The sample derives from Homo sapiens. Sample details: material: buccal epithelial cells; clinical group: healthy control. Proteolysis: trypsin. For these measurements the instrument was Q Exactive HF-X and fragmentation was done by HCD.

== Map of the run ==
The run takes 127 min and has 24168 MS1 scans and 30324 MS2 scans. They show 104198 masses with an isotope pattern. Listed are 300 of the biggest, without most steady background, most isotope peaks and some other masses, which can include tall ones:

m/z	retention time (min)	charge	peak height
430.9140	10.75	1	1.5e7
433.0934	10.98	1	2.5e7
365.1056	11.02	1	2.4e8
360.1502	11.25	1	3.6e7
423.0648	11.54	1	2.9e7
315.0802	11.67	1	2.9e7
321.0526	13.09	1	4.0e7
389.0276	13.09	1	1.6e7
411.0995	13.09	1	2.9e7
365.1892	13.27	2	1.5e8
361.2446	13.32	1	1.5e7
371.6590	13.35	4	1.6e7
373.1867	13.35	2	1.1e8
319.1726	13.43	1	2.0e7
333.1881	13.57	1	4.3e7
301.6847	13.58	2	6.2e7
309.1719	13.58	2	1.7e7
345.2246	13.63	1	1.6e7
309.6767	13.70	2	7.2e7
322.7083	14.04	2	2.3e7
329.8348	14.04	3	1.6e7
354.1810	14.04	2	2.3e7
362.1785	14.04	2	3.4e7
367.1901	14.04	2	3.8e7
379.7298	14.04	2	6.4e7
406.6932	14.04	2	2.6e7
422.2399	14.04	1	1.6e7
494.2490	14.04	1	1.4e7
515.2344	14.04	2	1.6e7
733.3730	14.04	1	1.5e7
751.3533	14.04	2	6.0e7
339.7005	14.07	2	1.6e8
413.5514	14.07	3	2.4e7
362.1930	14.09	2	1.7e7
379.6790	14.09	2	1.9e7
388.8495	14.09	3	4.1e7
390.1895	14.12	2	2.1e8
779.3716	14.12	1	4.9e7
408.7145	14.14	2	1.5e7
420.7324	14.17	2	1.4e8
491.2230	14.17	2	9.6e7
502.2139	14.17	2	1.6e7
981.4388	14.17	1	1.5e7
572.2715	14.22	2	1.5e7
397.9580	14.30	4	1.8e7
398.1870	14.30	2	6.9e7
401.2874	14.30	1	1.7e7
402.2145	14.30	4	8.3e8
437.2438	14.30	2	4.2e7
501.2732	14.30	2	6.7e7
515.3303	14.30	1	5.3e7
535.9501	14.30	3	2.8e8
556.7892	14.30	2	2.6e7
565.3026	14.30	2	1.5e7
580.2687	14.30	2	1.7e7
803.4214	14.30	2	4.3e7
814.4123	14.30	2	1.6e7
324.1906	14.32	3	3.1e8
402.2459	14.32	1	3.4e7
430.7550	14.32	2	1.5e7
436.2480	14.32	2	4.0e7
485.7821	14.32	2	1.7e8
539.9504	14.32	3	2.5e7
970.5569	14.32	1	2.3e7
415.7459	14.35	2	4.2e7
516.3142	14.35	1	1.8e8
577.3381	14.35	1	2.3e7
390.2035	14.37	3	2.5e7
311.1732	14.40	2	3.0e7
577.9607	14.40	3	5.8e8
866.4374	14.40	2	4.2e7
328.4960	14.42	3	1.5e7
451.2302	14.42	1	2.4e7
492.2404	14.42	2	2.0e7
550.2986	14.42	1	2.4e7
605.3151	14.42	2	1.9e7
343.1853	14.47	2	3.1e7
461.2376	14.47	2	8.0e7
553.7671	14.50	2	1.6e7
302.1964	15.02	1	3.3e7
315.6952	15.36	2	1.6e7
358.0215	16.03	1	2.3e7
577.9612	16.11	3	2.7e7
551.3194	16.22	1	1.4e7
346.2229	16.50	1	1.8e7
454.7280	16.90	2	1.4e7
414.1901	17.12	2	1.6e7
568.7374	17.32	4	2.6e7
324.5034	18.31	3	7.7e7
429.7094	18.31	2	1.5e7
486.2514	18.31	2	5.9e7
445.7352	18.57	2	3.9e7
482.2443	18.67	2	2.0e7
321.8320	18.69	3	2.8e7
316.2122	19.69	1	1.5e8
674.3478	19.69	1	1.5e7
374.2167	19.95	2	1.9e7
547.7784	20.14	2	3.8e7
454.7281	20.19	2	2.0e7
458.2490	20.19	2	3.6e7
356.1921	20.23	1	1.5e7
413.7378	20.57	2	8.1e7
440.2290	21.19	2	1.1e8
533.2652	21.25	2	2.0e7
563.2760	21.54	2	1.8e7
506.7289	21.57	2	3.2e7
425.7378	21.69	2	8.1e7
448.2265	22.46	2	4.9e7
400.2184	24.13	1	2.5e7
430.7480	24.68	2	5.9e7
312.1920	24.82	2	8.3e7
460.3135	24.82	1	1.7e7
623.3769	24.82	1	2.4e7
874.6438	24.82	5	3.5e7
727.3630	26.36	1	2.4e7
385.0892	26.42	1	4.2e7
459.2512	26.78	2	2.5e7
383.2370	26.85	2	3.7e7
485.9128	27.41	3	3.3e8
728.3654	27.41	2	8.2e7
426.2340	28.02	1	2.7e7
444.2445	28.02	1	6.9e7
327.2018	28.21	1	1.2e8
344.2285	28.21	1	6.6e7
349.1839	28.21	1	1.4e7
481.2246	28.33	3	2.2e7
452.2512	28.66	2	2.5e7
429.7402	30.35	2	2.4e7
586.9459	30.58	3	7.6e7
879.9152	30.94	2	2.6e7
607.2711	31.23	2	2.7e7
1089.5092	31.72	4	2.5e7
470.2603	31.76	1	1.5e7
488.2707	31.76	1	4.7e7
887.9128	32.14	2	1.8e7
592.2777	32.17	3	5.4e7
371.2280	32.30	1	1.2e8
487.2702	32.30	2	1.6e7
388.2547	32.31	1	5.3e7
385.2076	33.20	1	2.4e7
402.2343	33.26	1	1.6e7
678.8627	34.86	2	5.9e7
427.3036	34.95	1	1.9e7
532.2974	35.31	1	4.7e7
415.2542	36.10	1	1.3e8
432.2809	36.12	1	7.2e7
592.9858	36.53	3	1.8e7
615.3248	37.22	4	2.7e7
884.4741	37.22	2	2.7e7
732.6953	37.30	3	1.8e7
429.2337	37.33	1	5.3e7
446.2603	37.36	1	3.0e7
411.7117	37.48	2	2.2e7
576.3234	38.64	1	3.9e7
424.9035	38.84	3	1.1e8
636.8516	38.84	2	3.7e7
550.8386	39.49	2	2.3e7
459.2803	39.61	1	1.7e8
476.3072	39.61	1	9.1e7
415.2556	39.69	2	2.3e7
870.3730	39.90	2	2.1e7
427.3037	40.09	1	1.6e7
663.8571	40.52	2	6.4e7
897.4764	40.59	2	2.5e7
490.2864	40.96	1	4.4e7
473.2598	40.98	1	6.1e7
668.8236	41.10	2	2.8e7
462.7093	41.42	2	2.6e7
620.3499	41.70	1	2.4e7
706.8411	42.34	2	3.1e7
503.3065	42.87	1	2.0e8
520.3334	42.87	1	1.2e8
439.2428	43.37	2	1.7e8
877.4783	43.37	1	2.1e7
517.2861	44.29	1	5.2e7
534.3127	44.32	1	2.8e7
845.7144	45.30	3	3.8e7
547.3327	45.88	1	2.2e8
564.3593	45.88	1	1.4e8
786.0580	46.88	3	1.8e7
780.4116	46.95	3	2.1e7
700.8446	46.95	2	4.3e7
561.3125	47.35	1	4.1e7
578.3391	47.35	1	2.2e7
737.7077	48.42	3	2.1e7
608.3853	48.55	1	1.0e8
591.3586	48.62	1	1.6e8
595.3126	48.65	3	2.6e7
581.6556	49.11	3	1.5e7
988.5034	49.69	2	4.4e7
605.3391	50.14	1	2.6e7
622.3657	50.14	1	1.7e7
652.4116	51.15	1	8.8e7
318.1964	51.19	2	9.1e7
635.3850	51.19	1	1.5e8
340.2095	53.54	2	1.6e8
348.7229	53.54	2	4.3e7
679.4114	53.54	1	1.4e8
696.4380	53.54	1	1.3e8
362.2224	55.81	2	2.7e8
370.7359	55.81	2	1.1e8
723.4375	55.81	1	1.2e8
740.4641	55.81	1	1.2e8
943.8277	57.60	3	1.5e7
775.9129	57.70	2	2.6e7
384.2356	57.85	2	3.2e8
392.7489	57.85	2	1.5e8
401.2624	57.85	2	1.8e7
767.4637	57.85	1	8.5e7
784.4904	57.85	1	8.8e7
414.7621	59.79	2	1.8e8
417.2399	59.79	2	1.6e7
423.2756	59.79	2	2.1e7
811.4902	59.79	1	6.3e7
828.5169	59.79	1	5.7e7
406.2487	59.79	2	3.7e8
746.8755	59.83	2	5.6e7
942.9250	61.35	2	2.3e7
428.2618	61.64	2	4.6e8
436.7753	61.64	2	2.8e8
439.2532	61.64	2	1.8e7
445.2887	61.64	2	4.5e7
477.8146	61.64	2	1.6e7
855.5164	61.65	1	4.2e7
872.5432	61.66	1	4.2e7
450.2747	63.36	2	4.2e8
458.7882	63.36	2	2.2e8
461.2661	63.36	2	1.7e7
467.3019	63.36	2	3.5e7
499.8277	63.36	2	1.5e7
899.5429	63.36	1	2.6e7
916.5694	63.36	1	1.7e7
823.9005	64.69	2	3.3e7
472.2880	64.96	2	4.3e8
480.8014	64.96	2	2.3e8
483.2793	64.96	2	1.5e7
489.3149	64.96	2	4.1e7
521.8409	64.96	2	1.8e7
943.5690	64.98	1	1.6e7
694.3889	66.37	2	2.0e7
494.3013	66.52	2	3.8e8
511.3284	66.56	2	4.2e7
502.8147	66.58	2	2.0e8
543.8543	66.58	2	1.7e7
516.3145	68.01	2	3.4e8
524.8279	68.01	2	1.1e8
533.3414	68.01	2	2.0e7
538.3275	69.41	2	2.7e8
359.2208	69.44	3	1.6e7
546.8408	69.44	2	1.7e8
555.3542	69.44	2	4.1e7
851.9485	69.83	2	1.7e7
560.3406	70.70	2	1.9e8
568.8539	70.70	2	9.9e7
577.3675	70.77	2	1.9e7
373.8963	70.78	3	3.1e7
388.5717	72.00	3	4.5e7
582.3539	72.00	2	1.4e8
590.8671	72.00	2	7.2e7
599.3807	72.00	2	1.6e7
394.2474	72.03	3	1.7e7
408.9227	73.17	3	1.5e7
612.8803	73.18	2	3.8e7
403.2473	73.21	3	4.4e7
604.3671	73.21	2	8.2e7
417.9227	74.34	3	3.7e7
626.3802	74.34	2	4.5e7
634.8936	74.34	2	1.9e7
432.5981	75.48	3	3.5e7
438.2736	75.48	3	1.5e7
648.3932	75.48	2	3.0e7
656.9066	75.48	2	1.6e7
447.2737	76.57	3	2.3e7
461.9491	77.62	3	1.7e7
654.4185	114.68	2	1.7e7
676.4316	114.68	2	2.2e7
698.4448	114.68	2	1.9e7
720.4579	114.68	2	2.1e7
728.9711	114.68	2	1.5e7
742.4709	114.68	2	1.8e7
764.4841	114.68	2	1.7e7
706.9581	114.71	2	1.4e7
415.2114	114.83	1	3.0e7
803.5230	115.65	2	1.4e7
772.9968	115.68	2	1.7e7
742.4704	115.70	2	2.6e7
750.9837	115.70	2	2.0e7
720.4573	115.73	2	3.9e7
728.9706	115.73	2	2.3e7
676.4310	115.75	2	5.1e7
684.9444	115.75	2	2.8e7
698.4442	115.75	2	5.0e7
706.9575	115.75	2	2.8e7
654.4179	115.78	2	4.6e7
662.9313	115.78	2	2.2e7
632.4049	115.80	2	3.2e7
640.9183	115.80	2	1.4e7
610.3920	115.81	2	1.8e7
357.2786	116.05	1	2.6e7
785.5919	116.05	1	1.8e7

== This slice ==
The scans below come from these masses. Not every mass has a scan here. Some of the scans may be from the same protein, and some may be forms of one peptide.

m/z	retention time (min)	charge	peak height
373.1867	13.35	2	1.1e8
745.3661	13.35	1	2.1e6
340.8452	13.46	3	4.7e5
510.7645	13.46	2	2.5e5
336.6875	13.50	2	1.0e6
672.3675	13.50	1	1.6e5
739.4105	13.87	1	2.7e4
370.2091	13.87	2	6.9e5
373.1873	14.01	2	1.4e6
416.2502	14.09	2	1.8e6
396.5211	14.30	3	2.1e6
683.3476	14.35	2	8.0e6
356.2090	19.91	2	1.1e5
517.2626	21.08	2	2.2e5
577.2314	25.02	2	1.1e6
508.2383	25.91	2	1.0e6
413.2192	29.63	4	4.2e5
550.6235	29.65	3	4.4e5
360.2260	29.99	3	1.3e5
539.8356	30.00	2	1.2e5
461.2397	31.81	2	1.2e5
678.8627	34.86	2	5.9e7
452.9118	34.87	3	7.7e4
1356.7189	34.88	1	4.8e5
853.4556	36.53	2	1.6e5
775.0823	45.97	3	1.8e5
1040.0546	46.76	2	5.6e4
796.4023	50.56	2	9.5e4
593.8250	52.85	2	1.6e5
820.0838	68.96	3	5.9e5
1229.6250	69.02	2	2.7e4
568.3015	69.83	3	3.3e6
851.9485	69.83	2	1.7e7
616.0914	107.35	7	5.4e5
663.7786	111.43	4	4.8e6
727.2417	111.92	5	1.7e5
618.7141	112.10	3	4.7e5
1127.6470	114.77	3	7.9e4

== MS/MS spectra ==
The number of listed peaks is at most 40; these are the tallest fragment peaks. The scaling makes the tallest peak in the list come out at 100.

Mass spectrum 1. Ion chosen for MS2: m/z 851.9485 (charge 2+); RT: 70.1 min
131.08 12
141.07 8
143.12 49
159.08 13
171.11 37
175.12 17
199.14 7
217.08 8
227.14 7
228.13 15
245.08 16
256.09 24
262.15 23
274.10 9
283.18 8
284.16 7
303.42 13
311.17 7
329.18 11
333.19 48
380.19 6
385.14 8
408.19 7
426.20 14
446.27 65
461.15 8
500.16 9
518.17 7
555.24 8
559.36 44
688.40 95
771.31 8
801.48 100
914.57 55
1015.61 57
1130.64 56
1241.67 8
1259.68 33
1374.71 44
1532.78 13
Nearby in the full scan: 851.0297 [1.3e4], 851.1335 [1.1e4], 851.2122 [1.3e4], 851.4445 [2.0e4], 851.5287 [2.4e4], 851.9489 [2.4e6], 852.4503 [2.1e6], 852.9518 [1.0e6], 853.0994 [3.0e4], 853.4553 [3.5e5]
Marked peaks: 175.12 (y1), 262.15 (y2), 333.19 (y3), 446.27 (y4), 559.36 (y5), 688.40 (y6), 801.48 (y7), 914.57 (y8), 1015.61 (y9), 1130.64 (y10), 1259.68 (y11), 1374.71 (y12), 1532.78 (y14), 171.11 (b2), 228.13 (b3), 329.18 (b4), 1241.67 (y11-H2O), 311.17 (b4-H2O), 426.20 (b5-H2O), 555.24 (b6-H2O), 771.31 (b8-H2O), 143.12 (a2), 131.08 (internal GT-CO), 141.07 (internal GT-H2O), 159.08 (internal GT), 217.08 (internal TD), 245.08 (internal DE), 256.09 (internal GTD-H2O), 274.10 (internal GTD), 461.15 (internal TDED)
Proposed peptides: {"GLGTDEDTLIEILASR": "99%"}
Source protein: Annexin A1 (ANXA1, P04083)

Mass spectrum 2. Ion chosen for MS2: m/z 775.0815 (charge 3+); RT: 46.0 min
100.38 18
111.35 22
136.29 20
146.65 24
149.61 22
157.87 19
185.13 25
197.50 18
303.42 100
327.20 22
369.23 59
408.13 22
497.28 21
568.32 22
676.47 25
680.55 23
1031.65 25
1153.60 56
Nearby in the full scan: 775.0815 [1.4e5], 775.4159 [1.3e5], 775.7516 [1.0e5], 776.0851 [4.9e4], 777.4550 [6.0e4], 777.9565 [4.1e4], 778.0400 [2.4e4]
Marked peaks: 369.23 (y3), 497.28 (y5), 568.32 (y6), 1153.60 (y12), 185.13 (b2), 327.20 (b4)
Proposed peptides: {"LAAAISEVVSQTPASTTQAGAPPR": "90%"}
Source protein: Calpastatin (CAST, P20810)

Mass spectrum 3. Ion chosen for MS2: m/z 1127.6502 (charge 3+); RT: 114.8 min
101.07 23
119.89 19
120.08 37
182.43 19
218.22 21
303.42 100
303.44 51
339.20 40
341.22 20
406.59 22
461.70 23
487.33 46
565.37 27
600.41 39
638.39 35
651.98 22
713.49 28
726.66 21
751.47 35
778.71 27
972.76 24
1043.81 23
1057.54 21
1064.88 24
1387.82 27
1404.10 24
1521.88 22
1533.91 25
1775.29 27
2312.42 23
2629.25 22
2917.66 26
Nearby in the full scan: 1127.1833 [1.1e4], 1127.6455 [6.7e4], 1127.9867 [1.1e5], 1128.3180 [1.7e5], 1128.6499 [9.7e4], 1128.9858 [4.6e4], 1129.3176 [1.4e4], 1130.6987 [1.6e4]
Marked peaks: 487.33 (y4), 600.41 (y5), 713.49 (y6), 1533.91 (y13), 638.39 (b6), 751.47 (b7), 339.20 (internal PIQ), 341.22 (internal LLN), 565.37 (internal PIQLL), 101.07 (imm Q), 120.08 (imm F)
Proposed peptides: {"VSPIQLLIM[Oxidation]TFFQVTLFAVNEFILLNLLK": "60%"}
Source protein: Ammonium transporter Rh type C (RHCG, Q9UBD6), if the peptide is right

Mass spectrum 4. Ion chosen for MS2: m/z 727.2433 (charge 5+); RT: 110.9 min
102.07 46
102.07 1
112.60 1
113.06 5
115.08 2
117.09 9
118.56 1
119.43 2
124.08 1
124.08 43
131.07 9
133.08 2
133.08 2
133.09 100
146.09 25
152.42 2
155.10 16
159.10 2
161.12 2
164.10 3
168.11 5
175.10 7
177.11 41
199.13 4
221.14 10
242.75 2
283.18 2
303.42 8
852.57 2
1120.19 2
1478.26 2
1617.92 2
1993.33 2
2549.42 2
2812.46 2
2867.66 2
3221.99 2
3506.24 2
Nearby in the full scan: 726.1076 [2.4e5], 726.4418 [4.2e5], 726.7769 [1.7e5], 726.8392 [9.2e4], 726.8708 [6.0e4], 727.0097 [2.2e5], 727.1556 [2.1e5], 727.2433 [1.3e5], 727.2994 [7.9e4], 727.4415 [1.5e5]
Marked peaks: -
Proposed peptides: no confident match

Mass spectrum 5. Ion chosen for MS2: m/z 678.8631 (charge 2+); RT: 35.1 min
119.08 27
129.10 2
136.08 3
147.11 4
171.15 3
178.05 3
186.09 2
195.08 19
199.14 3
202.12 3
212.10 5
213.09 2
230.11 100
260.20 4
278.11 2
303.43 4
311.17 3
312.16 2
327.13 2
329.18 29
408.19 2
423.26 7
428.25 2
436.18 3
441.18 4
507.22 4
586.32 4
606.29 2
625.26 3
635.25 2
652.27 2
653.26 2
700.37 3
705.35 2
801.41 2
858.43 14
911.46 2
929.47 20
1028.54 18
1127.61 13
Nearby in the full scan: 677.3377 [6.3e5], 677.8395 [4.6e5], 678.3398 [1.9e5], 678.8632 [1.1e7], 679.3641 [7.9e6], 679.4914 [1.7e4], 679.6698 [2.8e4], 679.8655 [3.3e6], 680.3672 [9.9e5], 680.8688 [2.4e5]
Marked peaks: 147.11 (y1), 260.20 (y2), 423.26 (y3), 586.32 (y4), 700.37 (y5), 801.41 (y6), 858.43 (y7), 929.47 (y8), 1028.54 (y9), 1127.61 (y10), 230.11 (b2), 329.18 (b3), 428.25 (b4), 129.10 (y1-H2O), 911.46 (y8-H2O), 212.10 (b2-H2O), 213.09 (b2-NH3), 311.17 (b3-H2O), 312.16 (b3-NH3), 202.12 (a2), 171.15 (internal VV-CO), 199.14 (internal VV), 278.11 (internal NY), 327.13 (internal YY), 436.18 (internal GTNY), 441.18 (internal NYY), 136.08 (imm Y)
Proposed peptides: {"TQVVAGTNYYIK": "99%"}
Source protein: Cystatin-A (CSTA, P01040)

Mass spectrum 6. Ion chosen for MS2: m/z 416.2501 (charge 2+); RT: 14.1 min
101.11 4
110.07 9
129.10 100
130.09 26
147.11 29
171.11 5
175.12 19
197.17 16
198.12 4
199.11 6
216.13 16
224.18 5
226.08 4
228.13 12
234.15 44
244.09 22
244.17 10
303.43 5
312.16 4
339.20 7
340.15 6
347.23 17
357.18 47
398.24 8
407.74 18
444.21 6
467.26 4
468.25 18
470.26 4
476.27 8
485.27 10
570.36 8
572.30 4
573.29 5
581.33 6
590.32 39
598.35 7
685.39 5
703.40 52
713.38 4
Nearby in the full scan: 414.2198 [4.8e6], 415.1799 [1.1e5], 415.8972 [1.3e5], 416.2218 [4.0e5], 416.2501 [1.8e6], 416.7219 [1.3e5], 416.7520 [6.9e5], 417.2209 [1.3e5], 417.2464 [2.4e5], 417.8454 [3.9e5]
Marked peaks: 147.11 (y1), 234.15 (y2), 347.23 (y3), 476.27 (y4), 590.32 (y5), 703.40 (y6), 485.27 (b4), 598.35 (b5), 685.39 (b6), 129.10 (y1-H2O), 130.09 (y1-NH3), 216.13 (y2-H2O), 572.30 (y5-H2O), 573.29 (y5-NH3), 224.18 (b2-H2O), 339.20 (b3-NH3), 467.26 (b4-H2O), 468.25 (b4-NH3), 581.33 (b5-NH3), 101.11 (a1), 570.36 (a5), 407.74 (parent-NH3 2+), 226.08 (internal NE-H2O), 228.13 (internal LN), 244.09 (internal NE), 357.18 (internal LNE), 444.21 (internal NEIS), 470.26 (internal LNEI)
Proposed peptides: {"KLNEISK": "99%"}
Source protein: Galectin-3 (LGALS3, P17931) (or a close relative)

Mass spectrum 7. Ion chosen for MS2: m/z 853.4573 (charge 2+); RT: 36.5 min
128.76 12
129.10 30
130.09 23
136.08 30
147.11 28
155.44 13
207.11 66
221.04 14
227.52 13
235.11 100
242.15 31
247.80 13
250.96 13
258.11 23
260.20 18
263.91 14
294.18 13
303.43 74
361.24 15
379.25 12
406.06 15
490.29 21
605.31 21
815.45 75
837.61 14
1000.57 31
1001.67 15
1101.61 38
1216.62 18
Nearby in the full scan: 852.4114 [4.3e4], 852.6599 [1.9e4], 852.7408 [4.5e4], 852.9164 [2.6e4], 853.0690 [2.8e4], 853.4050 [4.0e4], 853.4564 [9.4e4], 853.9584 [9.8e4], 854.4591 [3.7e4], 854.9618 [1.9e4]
Marked peaks: 147.11 (y1), 260.20 (y2), 361.24 (y3), 490.29 (y4), 605.31 (y5), 815.45 (y7), 1000.57 (y9), 235.11 (b2), 1216.62 (b11), 129.10 (y1-H2O), 130.09 (y1-NH3), 207.11 (a2), 242.15 (internal LQ), 258.11 (internal QE), 136.08 (imm Y)
Proposed peptides: {"AYLQETGKPLDETLK": "99%"}
Source protein: Annexin A1 (ANXA1, P04083)

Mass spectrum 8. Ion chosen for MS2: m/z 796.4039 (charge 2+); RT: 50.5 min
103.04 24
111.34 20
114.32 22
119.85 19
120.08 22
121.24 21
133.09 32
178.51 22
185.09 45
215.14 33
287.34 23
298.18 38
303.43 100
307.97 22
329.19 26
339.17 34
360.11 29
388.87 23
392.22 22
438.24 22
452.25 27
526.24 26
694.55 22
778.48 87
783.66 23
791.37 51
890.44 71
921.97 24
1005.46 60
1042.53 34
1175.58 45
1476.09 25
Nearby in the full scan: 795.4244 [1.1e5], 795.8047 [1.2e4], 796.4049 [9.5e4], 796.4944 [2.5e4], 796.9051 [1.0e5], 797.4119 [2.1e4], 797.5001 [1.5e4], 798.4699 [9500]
Marked peaks: 791.37 (y6), 890.44 (y7), 1005.46 (y8), 1175.58 (y10), 185.09 (b2-H2O), 298.18 (b3-H2O)
Proposed peptides: {"TTLTGLDVQDM[Dioxidation]LPR": "40%"}
Source protein: Carbonic anhydrase 6 (CA6, P23280), if the peptide is right

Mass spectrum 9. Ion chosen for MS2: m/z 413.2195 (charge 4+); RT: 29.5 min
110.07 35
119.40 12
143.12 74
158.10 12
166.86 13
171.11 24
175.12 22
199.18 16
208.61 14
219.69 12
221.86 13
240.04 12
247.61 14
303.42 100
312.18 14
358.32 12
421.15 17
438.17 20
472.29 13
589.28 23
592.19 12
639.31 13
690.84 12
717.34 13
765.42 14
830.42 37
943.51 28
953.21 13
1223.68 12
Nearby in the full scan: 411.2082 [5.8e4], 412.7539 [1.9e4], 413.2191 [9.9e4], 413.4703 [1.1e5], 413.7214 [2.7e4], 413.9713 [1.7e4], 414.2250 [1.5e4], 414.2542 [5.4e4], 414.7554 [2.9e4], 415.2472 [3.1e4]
Marked peaks: 175.12 (y1), 312.18 (y2), 589.28 (y4), 717.34 (y5), 830.42 (y6), 943.51 (y7), 690.84 (y11 2+), 171.11 (b2), 143.12 (a2), 438.17 (internal NDAH), 110.07 (imm H)
Proposed peptides: {"VAVNDAHLLQYNHR": "99%"}
Source protein: Galectin-3 (LGALS3, P17931)

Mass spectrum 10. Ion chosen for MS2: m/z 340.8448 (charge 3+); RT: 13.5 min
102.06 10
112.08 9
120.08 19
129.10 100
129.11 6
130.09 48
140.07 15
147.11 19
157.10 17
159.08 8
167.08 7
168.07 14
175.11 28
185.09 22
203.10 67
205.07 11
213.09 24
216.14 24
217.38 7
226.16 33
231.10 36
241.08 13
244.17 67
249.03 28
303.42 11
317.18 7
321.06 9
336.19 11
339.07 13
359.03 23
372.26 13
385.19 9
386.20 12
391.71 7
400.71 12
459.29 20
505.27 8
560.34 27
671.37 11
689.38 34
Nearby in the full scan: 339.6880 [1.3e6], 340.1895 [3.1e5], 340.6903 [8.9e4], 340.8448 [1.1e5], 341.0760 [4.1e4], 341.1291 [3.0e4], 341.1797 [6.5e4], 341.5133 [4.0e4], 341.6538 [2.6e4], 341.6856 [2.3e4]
Marked peaks: 147.11 (y1), 244.17 (y2), 372.26 (y3), 459.29 (y4), 560.34 (y5), 689.38 (y6), 203.10 (b2), 129.10 (y1-H2O), 130.09 (y1-NH3), 226.16 (y2-H2O), 671.37 (y6-H2O), 336.19 (y6-H2O 2+), 400.71 (y7-H2O 2+), 185.09 (b2-H2O), 175.11 (a2), 213.09 (internal TE-H2O), 216.14 (internal SK), 231.10 (internal TE), 317.18 (internal TSK), 102.06 (imm E)
Proposed peptides: {"TTEETSKPK": "99%"}
Source protein: Calpastatin (CAST, P20810)

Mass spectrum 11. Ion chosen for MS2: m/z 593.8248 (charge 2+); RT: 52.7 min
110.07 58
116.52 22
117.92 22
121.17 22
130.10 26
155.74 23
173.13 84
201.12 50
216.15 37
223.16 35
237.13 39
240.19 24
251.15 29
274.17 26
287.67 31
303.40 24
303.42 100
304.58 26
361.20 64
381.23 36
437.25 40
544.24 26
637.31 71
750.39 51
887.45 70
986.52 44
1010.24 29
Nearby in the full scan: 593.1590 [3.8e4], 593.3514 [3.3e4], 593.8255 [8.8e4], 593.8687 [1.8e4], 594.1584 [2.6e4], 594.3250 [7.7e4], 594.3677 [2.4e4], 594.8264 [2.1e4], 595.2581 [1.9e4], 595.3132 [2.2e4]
Marked peaks: 361.20 (y2), 637.31 (y4), 750.39 (y5), 887.45 (y6), 986.52 (y7), 201.12 (b2), 437.25 (b4), 173.13 (a2), 223.16 (internal HL-CO), 237.13 (internal VH), 251.15 (internal HL), 110.07 (imm H)
Proposed peptides: {"SIVHLFEWR": "99%"}
Source protein: Alpha-amylase 1A (AMY1A, P0DUB6) (or a close relative)

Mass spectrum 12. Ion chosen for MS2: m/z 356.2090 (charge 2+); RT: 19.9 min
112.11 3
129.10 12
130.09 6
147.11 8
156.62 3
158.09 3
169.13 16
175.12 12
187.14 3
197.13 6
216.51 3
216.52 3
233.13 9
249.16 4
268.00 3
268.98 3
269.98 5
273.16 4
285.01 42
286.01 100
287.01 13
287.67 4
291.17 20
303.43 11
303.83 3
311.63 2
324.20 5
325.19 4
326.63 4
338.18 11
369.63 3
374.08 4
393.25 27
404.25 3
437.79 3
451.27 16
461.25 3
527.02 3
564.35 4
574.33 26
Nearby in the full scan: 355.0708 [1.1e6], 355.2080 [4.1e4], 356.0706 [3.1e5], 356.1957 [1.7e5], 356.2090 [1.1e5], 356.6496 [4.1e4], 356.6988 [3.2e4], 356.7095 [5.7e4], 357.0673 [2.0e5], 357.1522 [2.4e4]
Marked peaks: -
Proposed peptides: no peptide assigned

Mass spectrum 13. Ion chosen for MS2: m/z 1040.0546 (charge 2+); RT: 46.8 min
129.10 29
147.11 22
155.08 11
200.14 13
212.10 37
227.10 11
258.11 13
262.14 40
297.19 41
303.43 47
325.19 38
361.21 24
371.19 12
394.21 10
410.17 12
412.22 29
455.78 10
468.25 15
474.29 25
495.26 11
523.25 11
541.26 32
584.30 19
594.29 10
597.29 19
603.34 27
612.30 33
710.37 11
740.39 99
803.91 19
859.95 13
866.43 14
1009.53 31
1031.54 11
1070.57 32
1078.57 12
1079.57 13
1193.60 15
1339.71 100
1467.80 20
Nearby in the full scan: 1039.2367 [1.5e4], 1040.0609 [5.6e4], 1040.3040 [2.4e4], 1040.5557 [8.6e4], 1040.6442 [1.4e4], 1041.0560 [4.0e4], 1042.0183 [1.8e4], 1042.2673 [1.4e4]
Marked peaks: 147.11 (y1), 262.14 (y2), 361.21 (y3), 474.29 (y4), 603.34 (y5), 1070.57 (y9), 1339.71 (y12), 1467.80 (y13), 155.08 (b2), 212.10 (b3), 325.19 (b4), 412.22 (b5), 541.26 (b6), 612.30 (b7), 740.39 (b8), 1009.53 (b11), 859.95 (b17 2+), 129.10 (y1-H2O), 394.21 (b5-H2O), 523.25 (b6-H2O), 594.29 (b7-H2O), 297.19 (a4), 584.30 (a7), 1031.54 (parent-NH3 2+), 200.14 (internal AK), 227.10 (internal PE), 258.11 (internal QE), 371.19 (internal EIQ), 468.25 (internal PEIQ), 597.29 (internal PEIQE), 710.37 (internal PEIQEI)
Proposed peptides: {"PGGLSEAKPATPEIQEIVDK": "99%"}
Source protein: Cystatin-A (CSTA, P01040)

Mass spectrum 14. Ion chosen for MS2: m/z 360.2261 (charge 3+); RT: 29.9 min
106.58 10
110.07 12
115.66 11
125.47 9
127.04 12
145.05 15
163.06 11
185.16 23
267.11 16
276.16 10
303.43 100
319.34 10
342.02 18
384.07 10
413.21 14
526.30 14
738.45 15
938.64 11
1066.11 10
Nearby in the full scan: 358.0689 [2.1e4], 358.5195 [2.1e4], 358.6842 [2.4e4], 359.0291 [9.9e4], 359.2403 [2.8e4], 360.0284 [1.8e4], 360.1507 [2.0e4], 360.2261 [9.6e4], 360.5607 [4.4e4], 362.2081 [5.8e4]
Marked peaks: 276.16 (y2), 413.21 (y3), 526.30 (y4), 738.45 (y6), 185.16 (a2), 110.07 (imm H)
Proposed peptides: {"IVQLVLHEK": "99%"}
Source protein: Transmembrane protease serine 11E (TMPRSS11E, Q9UL52)

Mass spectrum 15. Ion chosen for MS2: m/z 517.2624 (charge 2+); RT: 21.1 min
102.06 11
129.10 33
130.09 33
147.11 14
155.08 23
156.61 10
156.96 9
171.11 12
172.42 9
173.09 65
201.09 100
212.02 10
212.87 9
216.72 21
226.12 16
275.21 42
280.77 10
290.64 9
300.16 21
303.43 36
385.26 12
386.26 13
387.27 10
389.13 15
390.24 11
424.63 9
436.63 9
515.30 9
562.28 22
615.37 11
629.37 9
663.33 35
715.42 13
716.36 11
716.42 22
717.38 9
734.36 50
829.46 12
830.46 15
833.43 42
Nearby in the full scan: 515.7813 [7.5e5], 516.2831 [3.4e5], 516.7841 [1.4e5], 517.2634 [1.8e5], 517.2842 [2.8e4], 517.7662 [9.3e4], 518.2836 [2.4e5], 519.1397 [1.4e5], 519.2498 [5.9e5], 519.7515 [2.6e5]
Marked peaks: 147.11 (y1), 275.21 (y2), 390.24 (y3), 562.28 (y5), 663.33 (y6), 734.36 (y7), 833.43 (y8), 201.09 (b2), 300.16 (b3), 129.10 (y1-H2O), 130.09 (y1-NH3), 716.36 (y7-H2O), 173.09 (a2), 171.11 (internal VA), 389.13 (internal TGDD), 102.06 (imm E)
Proposed peptides: {"AEVATGDDKK": "99%"}
Source protein: 14-3-3 protein sigma (SFN, P31947)

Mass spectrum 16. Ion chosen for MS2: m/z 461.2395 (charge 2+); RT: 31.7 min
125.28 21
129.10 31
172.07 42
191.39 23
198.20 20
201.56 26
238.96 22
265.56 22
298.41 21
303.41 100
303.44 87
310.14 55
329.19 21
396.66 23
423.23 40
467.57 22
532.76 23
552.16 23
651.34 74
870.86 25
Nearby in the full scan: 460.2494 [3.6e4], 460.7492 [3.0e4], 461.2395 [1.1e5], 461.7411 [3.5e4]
Marked peaks: 310.14 (y2), 423.23 (y3), 651.34 (y5), 172.07 (b2), 129.10 (y1-H2O)
Proposed peptides: {"NGVDLLM[Dioxidation]K": "85%"}
Source protein: Actin-related protein 2/3 complex subunit 5-like protein (ARPC5L, Q9BPX5) (or a close relative)

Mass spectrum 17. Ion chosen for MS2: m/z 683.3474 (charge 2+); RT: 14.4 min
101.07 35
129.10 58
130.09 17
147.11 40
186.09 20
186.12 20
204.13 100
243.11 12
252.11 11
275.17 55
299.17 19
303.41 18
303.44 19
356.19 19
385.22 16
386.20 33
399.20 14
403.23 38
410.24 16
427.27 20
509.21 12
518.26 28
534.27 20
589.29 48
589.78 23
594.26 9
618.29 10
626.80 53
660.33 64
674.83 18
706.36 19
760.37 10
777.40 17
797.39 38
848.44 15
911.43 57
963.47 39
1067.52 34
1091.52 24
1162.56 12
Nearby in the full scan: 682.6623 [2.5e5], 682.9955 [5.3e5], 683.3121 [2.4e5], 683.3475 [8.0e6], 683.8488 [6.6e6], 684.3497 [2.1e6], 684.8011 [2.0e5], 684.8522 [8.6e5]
Marked peaks: 147.11 (y1), 204.13 (y2), 275.17 (y3), 403.23 (y4), 518.26 (y5), 589.29 (y6), 660.33 (y7), 797.39 (y8), 399.20 (y8 2+), 911.43 (y9), 1067.52 (y11), 534.27 (y11 2+), 626.80 (y13 2+), 299.17 (b3), 356.19 (b4), 706.36 (b7), 777.40 (b8), 848.44 (b9), 963.47 (b10), 1091.52 (b11), 1162.56 (b12), 129.10 (y1-H2O), 130.09 (y1-NH3), 186.12 (y2-H2O), 385.22 (y4-H2O), 386.20 (y4-NH3), 589.78 (y12-NH3 2+), 618.29 (y13-NH3 2+), 760.37 (b8-NH3), 674.83 (parent-NH3 2+), 186.09 (internal GQ), 243.11 (internal GQG), 252.11 (internal NH), 101.07 (imm Q)
Proposed peptides: {"LGQGVNHAADQAGK": "99%"}
Source protein: Suprabasin (SBSN, Q6UWP8)

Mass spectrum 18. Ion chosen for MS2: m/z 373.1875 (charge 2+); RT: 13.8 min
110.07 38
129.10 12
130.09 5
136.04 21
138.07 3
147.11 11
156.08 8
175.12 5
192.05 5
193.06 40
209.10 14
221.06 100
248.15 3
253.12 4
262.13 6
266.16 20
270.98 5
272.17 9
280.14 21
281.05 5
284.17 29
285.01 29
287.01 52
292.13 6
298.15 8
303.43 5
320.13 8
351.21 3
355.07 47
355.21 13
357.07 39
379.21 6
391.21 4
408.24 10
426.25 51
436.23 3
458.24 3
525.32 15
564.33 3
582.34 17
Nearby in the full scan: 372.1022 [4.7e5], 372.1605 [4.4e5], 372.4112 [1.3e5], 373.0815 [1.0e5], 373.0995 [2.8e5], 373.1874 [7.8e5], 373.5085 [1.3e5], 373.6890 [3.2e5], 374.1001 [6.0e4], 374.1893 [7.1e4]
Marked peaks: 147.11 (y1), 284.17 (y2), 355.21 (y3), 426.25 (y4), 525.32 (y5), 582.34 (y6), 221.06 (b2), 320.13 (b3), 129.10 (y1-H2O), 130.09 (y1-NH3), 266.16 (y2-H2O), 408.24 (y4-H2O), 136.04 (a1), 193.06 (a2), 292.13 (a3), 209.10 (internal AH), 280.14 (internal AAH), 379.21 (internal VAAH), 110.07 (imm H)
Proposed peptides: {"M[Dioxidation]GVAAHK": "90%"}
Source protein: Protein S100-A8 (S100A8, P05109)

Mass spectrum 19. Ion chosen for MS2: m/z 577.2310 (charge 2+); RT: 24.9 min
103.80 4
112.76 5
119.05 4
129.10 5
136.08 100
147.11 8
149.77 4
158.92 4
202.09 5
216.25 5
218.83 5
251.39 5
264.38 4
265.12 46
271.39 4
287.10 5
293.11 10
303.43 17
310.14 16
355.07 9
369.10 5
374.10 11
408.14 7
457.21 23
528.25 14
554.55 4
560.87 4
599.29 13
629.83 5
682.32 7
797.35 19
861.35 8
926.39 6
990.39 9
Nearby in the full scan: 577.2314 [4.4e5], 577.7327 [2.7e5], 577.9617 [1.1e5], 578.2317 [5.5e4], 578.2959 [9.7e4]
Marked peaks: 147.11 (y1), 310.14 (y2), 457.21 (y3), 528.25 (y4), 599.29 (y5), 861.35 (y7), 990.39 (y8), 293.11 (b2), 408.14 (b3), 129.10 (y1-H2O), 682.32 (y6-CH4SO), 797.35 (y7-CH4SO), 926.39 (y8-CH4SO), 265.12 (a2), 136.08 (imm Y)
Proposed peptides: {"YEDM[Oxidation]AAFM[Dioxidation]K": "90%"}
Source protein: 14-3-3 protein sigma (SFN, P31947)

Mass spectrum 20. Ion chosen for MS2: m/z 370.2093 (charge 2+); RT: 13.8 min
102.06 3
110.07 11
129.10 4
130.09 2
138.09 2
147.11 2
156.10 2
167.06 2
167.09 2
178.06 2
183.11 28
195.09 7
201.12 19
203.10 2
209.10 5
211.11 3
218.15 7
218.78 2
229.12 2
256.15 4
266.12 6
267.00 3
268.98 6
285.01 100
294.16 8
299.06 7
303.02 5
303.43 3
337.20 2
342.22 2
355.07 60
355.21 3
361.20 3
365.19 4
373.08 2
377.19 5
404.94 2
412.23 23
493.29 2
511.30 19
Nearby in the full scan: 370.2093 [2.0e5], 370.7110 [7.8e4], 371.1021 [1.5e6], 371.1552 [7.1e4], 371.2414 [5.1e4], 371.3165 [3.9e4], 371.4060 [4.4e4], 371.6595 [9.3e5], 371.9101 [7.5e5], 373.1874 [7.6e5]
Marked peaks: 147.11 (y1), 218.15 (y2), 355.21 (y3), 412.23 (y4), 511.30 (y5), 256.15 (y5 2+), 229.12 (b2), 129.10 (y1-H2O), 130.09 (y1-NH3), 337.20 (y3-H2O), 211.11 (b2-H2O), 102.06 (a1), 201.12 (a2), 361.20 (parent-H2O 2+), 266.12 (internal GHA), 294.16 (internal VGH), 365.19 (internal VGHA), 110.07 (imm H)
Proposed peptides: {"EVVGHAK": "98%"}
Source protein: Protein FAM25A (FAM25A, B3EWG3)

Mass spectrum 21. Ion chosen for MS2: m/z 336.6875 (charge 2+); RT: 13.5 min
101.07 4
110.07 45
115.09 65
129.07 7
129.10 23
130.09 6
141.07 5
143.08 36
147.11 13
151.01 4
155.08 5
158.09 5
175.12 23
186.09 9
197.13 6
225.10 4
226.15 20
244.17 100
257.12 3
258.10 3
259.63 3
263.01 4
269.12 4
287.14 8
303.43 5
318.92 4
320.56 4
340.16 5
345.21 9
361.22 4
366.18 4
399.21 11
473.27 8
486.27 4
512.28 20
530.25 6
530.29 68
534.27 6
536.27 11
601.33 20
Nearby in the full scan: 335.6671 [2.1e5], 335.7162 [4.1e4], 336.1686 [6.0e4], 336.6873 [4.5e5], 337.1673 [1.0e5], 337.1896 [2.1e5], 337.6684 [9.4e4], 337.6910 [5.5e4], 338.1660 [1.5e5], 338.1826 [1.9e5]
Marked peaks: 147.11 (y1), 244.17 (y2), 345.21 (y3), 473.27 (y5), 530.29 (y6), 601.33 (y7), 143.08 (b2), 257.12 (b4), 129.10 (y1-H2O), 130.09 (y1-NH3), 226.15 (y2-H2O), 512.28 (y6-H2O), 115.09 (a2), 101.07 (internal AG-CO), 129.07 (internal AG), 186.09 (internal AGG), 287.14 (internal GGAT)
Proposed peptides: {"AAGGATPK": "90%", "AAGQTPK": "5%"}
Source protein: Histone H1.2 (H1-2, P16403)

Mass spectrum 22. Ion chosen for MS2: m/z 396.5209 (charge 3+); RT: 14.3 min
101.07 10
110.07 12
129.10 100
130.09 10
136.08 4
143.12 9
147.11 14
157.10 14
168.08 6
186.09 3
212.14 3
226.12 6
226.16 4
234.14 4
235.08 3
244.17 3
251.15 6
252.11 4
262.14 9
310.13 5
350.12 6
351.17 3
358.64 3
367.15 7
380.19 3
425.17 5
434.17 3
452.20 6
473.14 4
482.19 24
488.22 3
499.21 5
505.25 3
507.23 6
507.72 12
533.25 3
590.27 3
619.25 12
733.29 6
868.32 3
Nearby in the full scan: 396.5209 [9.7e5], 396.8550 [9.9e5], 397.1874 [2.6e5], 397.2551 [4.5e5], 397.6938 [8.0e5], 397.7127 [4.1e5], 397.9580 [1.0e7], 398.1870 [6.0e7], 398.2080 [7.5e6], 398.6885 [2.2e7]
Marked peaks: 147.11 (y1), 262.14 (y2), 425.17 (y3), 482.19 (y4), 619.25 (y5), 310.13 (y5 2+), 733.29 (y6), 367.15 (y6 2+), 452.20 (y8 2+), 157.10 (b2), 130.09 (y1-NH3), 358.64 (y6-NH3 2+), 507.23 (y9-H2O 2+), 507.72 (y9-NH3 2+), 129.10 (a2), 186.09 (internal QG), 252.11 (internal NH), 473.14 (internal HGM[Dioxidation]D), 101.07 (imm Q), 110.07 (imm H)
Proposed peptides: {"GVQGLNHGM[Dioxidation]DK": "90%"}
Source protein: Suprabasin (SBSN, Q6UWP8)

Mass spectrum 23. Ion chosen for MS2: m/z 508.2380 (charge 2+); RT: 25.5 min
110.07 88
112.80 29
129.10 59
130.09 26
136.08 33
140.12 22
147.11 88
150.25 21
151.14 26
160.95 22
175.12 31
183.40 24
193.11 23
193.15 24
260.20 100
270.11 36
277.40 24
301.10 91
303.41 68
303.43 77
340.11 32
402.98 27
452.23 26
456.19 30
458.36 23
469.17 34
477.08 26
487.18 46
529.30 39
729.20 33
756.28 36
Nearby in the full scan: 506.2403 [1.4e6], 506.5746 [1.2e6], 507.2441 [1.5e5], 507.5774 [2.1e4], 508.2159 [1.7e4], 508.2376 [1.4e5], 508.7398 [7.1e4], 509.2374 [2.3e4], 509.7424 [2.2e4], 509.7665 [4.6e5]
Marked peaks: 147.11 (y1), 260.20 (y2), 529.30 (y5), 301.10 (b2), 487.18 (b3), 756.28 (b6), 129.10 (y1-H2O), 130.09 (y1-NH3), 469.17 (b3-H2O), 270.11 (internal PGD), 456.19 (internal WPGD), 110.07 (imm H)
Proposed peptides: {"HM[Dioxidation]WPGDIK": "85%"}
Source protein: Alpha-amylase 1A (AMY1A, P0DUB6) (or a close relative)

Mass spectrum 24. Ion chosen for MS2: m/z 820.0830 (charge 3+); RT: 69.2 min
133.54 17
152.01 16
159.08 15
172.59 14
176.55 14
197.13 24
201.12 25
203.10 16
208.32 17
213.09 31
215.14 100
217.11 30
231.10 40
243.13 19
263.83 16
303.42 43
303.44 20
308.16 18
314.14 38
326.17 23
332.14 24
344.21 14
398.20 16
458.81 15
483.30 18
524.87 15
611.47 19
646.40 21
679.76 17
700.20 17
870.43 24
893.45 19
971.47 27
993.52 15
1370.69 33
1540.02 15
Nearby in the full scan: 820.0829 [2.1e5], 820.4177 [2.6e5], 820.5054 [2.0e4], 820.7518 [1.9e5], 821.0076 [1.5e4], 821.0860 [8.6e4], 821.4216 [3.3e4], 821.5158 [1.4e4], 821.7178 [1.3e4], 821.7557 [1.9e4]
Marked peaks: 870.43 (y8), 971.47 (y9), 1370.69 (y13), 893.45 (y17 2+), 993.52 (y19 2+), 243.13 (b2), 326.17 (b3-H2O), 215.14 (a2), 314.14 (internal TET-H2O), 332.14 (internal TET)
Proposed peptides: {"EITETVTNTVTNAITHAAESLDK": "90%"}
Source protein: Protein FAM25A (FAM25A, B3EWG3)

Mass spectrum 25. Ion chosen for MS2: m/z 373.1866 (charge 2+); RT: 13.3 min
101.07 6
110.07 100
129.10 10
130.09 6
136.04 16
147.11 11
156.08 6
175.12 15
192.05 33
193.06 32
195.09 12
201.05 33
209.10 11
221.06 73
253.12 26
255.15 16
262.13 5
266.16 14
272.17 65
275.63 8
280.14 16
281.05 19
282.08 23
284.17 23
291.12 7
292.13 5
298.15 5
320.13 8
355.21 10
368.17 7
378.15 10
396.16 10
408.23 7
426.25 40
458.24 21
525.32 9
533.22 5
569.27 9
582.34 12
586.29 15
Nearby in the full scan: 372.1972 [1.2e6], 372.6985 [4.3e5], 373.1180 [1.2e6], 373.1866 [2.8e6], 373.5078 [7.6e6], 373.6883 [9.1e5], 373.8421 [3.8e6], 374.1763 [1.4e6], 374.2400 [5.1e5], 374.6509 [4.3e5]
The same precursor as scan 18. The peaks in common include scan 18's b2, b3, y1, y2, y3, y4, y5 and y6.
Marked peaks: 147.11 (y1), 284.17 (y2), 355.21 (y3), 426.25 (y4), 525.32 (y5), 582.34 (y6), 221.06 (b2), 320.13 (b3), 129.10 (y1-H2O), 130.09 (y1-NH3), 266.16 (y2-H2O), 408.23 (y4-H2O), 136.04 (a1), 193.06 (a2), 292.13 (a3), 209.10 (internal AH), 280.14 (internal AAH), 110.07 (imm H)
Proposed peptides: {"M[Dioxidation]GVAAHK": "90%"}
Source protein: Protein S100-A8 (S100A8, P05109)

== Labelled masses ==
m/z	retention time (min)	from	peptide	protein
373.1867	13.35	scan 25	M[Dioxidation]GVAAHK	S100A8
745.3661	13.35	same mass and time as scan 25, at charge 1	M[Dioxidation]GVAAHK	S100A8
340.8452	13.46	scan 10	TTEETSKPK	CAST
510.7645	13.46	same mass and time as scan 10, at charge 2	TTEETSKPK	CAST
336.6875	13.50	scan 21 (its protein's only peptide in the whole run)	AAGGATPK	H1-2 (rests on one peptide)
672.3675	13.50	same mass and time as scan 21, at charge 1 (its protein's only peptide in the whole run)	AAGGATPK	H1-2 (rests on one peptide)
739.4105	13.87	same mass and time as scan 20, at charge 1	EVVGHAK	FAM25A
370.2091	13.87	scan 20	EVVGHAK	FAM25A
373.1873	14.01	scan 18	M[Dioxidation]GVAAHK	S100A8
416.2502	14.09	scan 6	KLNEISK	LGALS3 (or a close relative)
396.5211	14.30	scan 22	GVQGLNHGM[Dioxidation]DK	SBSN
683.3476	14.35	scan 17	LGQGVNHAADQAGK	SBSN
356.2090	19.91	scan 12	unlabelled	-
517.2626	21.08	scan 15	AEVATGDDKK	SFN
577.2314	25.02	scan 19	YEDM[Oxidation]AAFM[Dioxidation]K	SFN
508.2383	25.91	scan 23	HM[Dioxidation]WPGDIK	AMY1A (or a close relative)
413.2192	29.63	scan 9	VAVNDAHLLQYNHR	LGALS3
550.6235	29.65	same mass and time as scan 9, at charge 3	VAVNDAHLLQYNHR	LGALS3
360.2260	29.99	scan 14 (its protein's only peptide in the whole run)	IVQLVLHEK	TMPRSS11E (rests on one peptide)
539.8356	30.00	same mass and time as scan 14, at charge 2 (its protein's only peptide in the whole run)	IVQLVLHEK	TMPRSS11E (rests on one peptide)
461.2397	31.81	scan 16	NGVDLLM[Dioxidation]K	ARPC5L (or a close relative)
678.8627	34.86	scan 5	TQVVAGTNYYIK	CSTA
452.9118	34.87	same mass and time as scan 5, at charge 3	TQVVAGTNYYIK	CSTA
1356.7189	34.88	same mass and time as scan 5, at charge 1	TQVVAGTNYYIK	CSTA
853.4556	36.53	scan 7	AYLQETGKPLDETLK	ANXA1
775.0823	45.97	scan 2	LAAAISEVVSQTPASTTQAGAPPR	CAST
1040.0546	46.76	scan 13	PGGLSEAKPATPEIQEIVDK	CSTA
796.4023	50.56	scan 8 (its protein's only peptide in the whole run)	TTLTGLDVQDM[Dioxidation]LPR (only a guess)	CA6, if the peptide is right (rests on one peptide)
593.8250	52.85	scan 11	SIVHLFEWR	AMY1A (or a close relative)
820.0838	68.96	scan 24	EITETVTNTVTNAITHAAESLDK	FAM25A
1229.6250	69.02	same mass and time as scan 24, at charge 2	EITETVTNTVTNAITHAAESLDK	FAM25A
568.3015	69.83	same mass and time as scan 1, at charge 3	GLGTDEDTLIEILASR	ANXA1
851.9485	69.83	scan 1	GLGTDEDTLIEILASR	ANXA1
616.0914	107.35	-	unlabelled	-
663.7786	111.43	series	likely a PEG-type polymer or detergent, in a series with steps of C2H4O	-
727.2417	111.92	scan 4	unlabelled	-
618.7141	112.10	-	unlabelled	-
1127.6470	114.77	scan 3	VSPIQLLIM[Oxidation]TFFQVTLFAVNEFILLNLLK (uncertain)	RHCG, if the peptide is right

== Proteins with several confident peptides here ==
- Scans 1 and 7: 2 peptides of Annexin A1 (ANXA1, P04083). These scans cover residues 83-97 and 129-144 of its 346 residues.
- Scans 2 and 10: 2 peptides of Calpastatin (CAST, P20810). These scans cover residues 535-558 and 698-706 of its 708 residues.
- Scans 5 and 13: 2 peptides of Cystatin-A (CSTA, P01040). These scans cover residues 3-22 and 45-56 of its 98 residues.
- Scans 6 and 9: 2 peptides of Galectin-3 (LGALS3, P17931). These scans cover residues 211-224 and 227-233 of its 250 residues. 1 of the peptides could also come from a close relative.
- Scans 11 and 23: 2 peptides of Alpha-amylase 1A (AMY1A, P0DUB6). These scans cover residues 27-35 and 216-223 of its 511 residues. Each could also come from a close relative.
- Scans 15 and 19: 2 peptides of 14-3-3 protein sigma (SFN, P31947). These scans cover residues 19-27 and 132-141 of its 248 residues.
- Scans 17 and 22: 2 peptides of Suprabasin (SBSN, Q6UWP8). These scans cover residues 86-96 and 494-507 of its 590 residues.
- Scans 20 and 24: 2 peptides of Protein FAM25A (FAM25A, B3EWG3). These scans cover residues 34-40 and 64-86 of its 89 residues.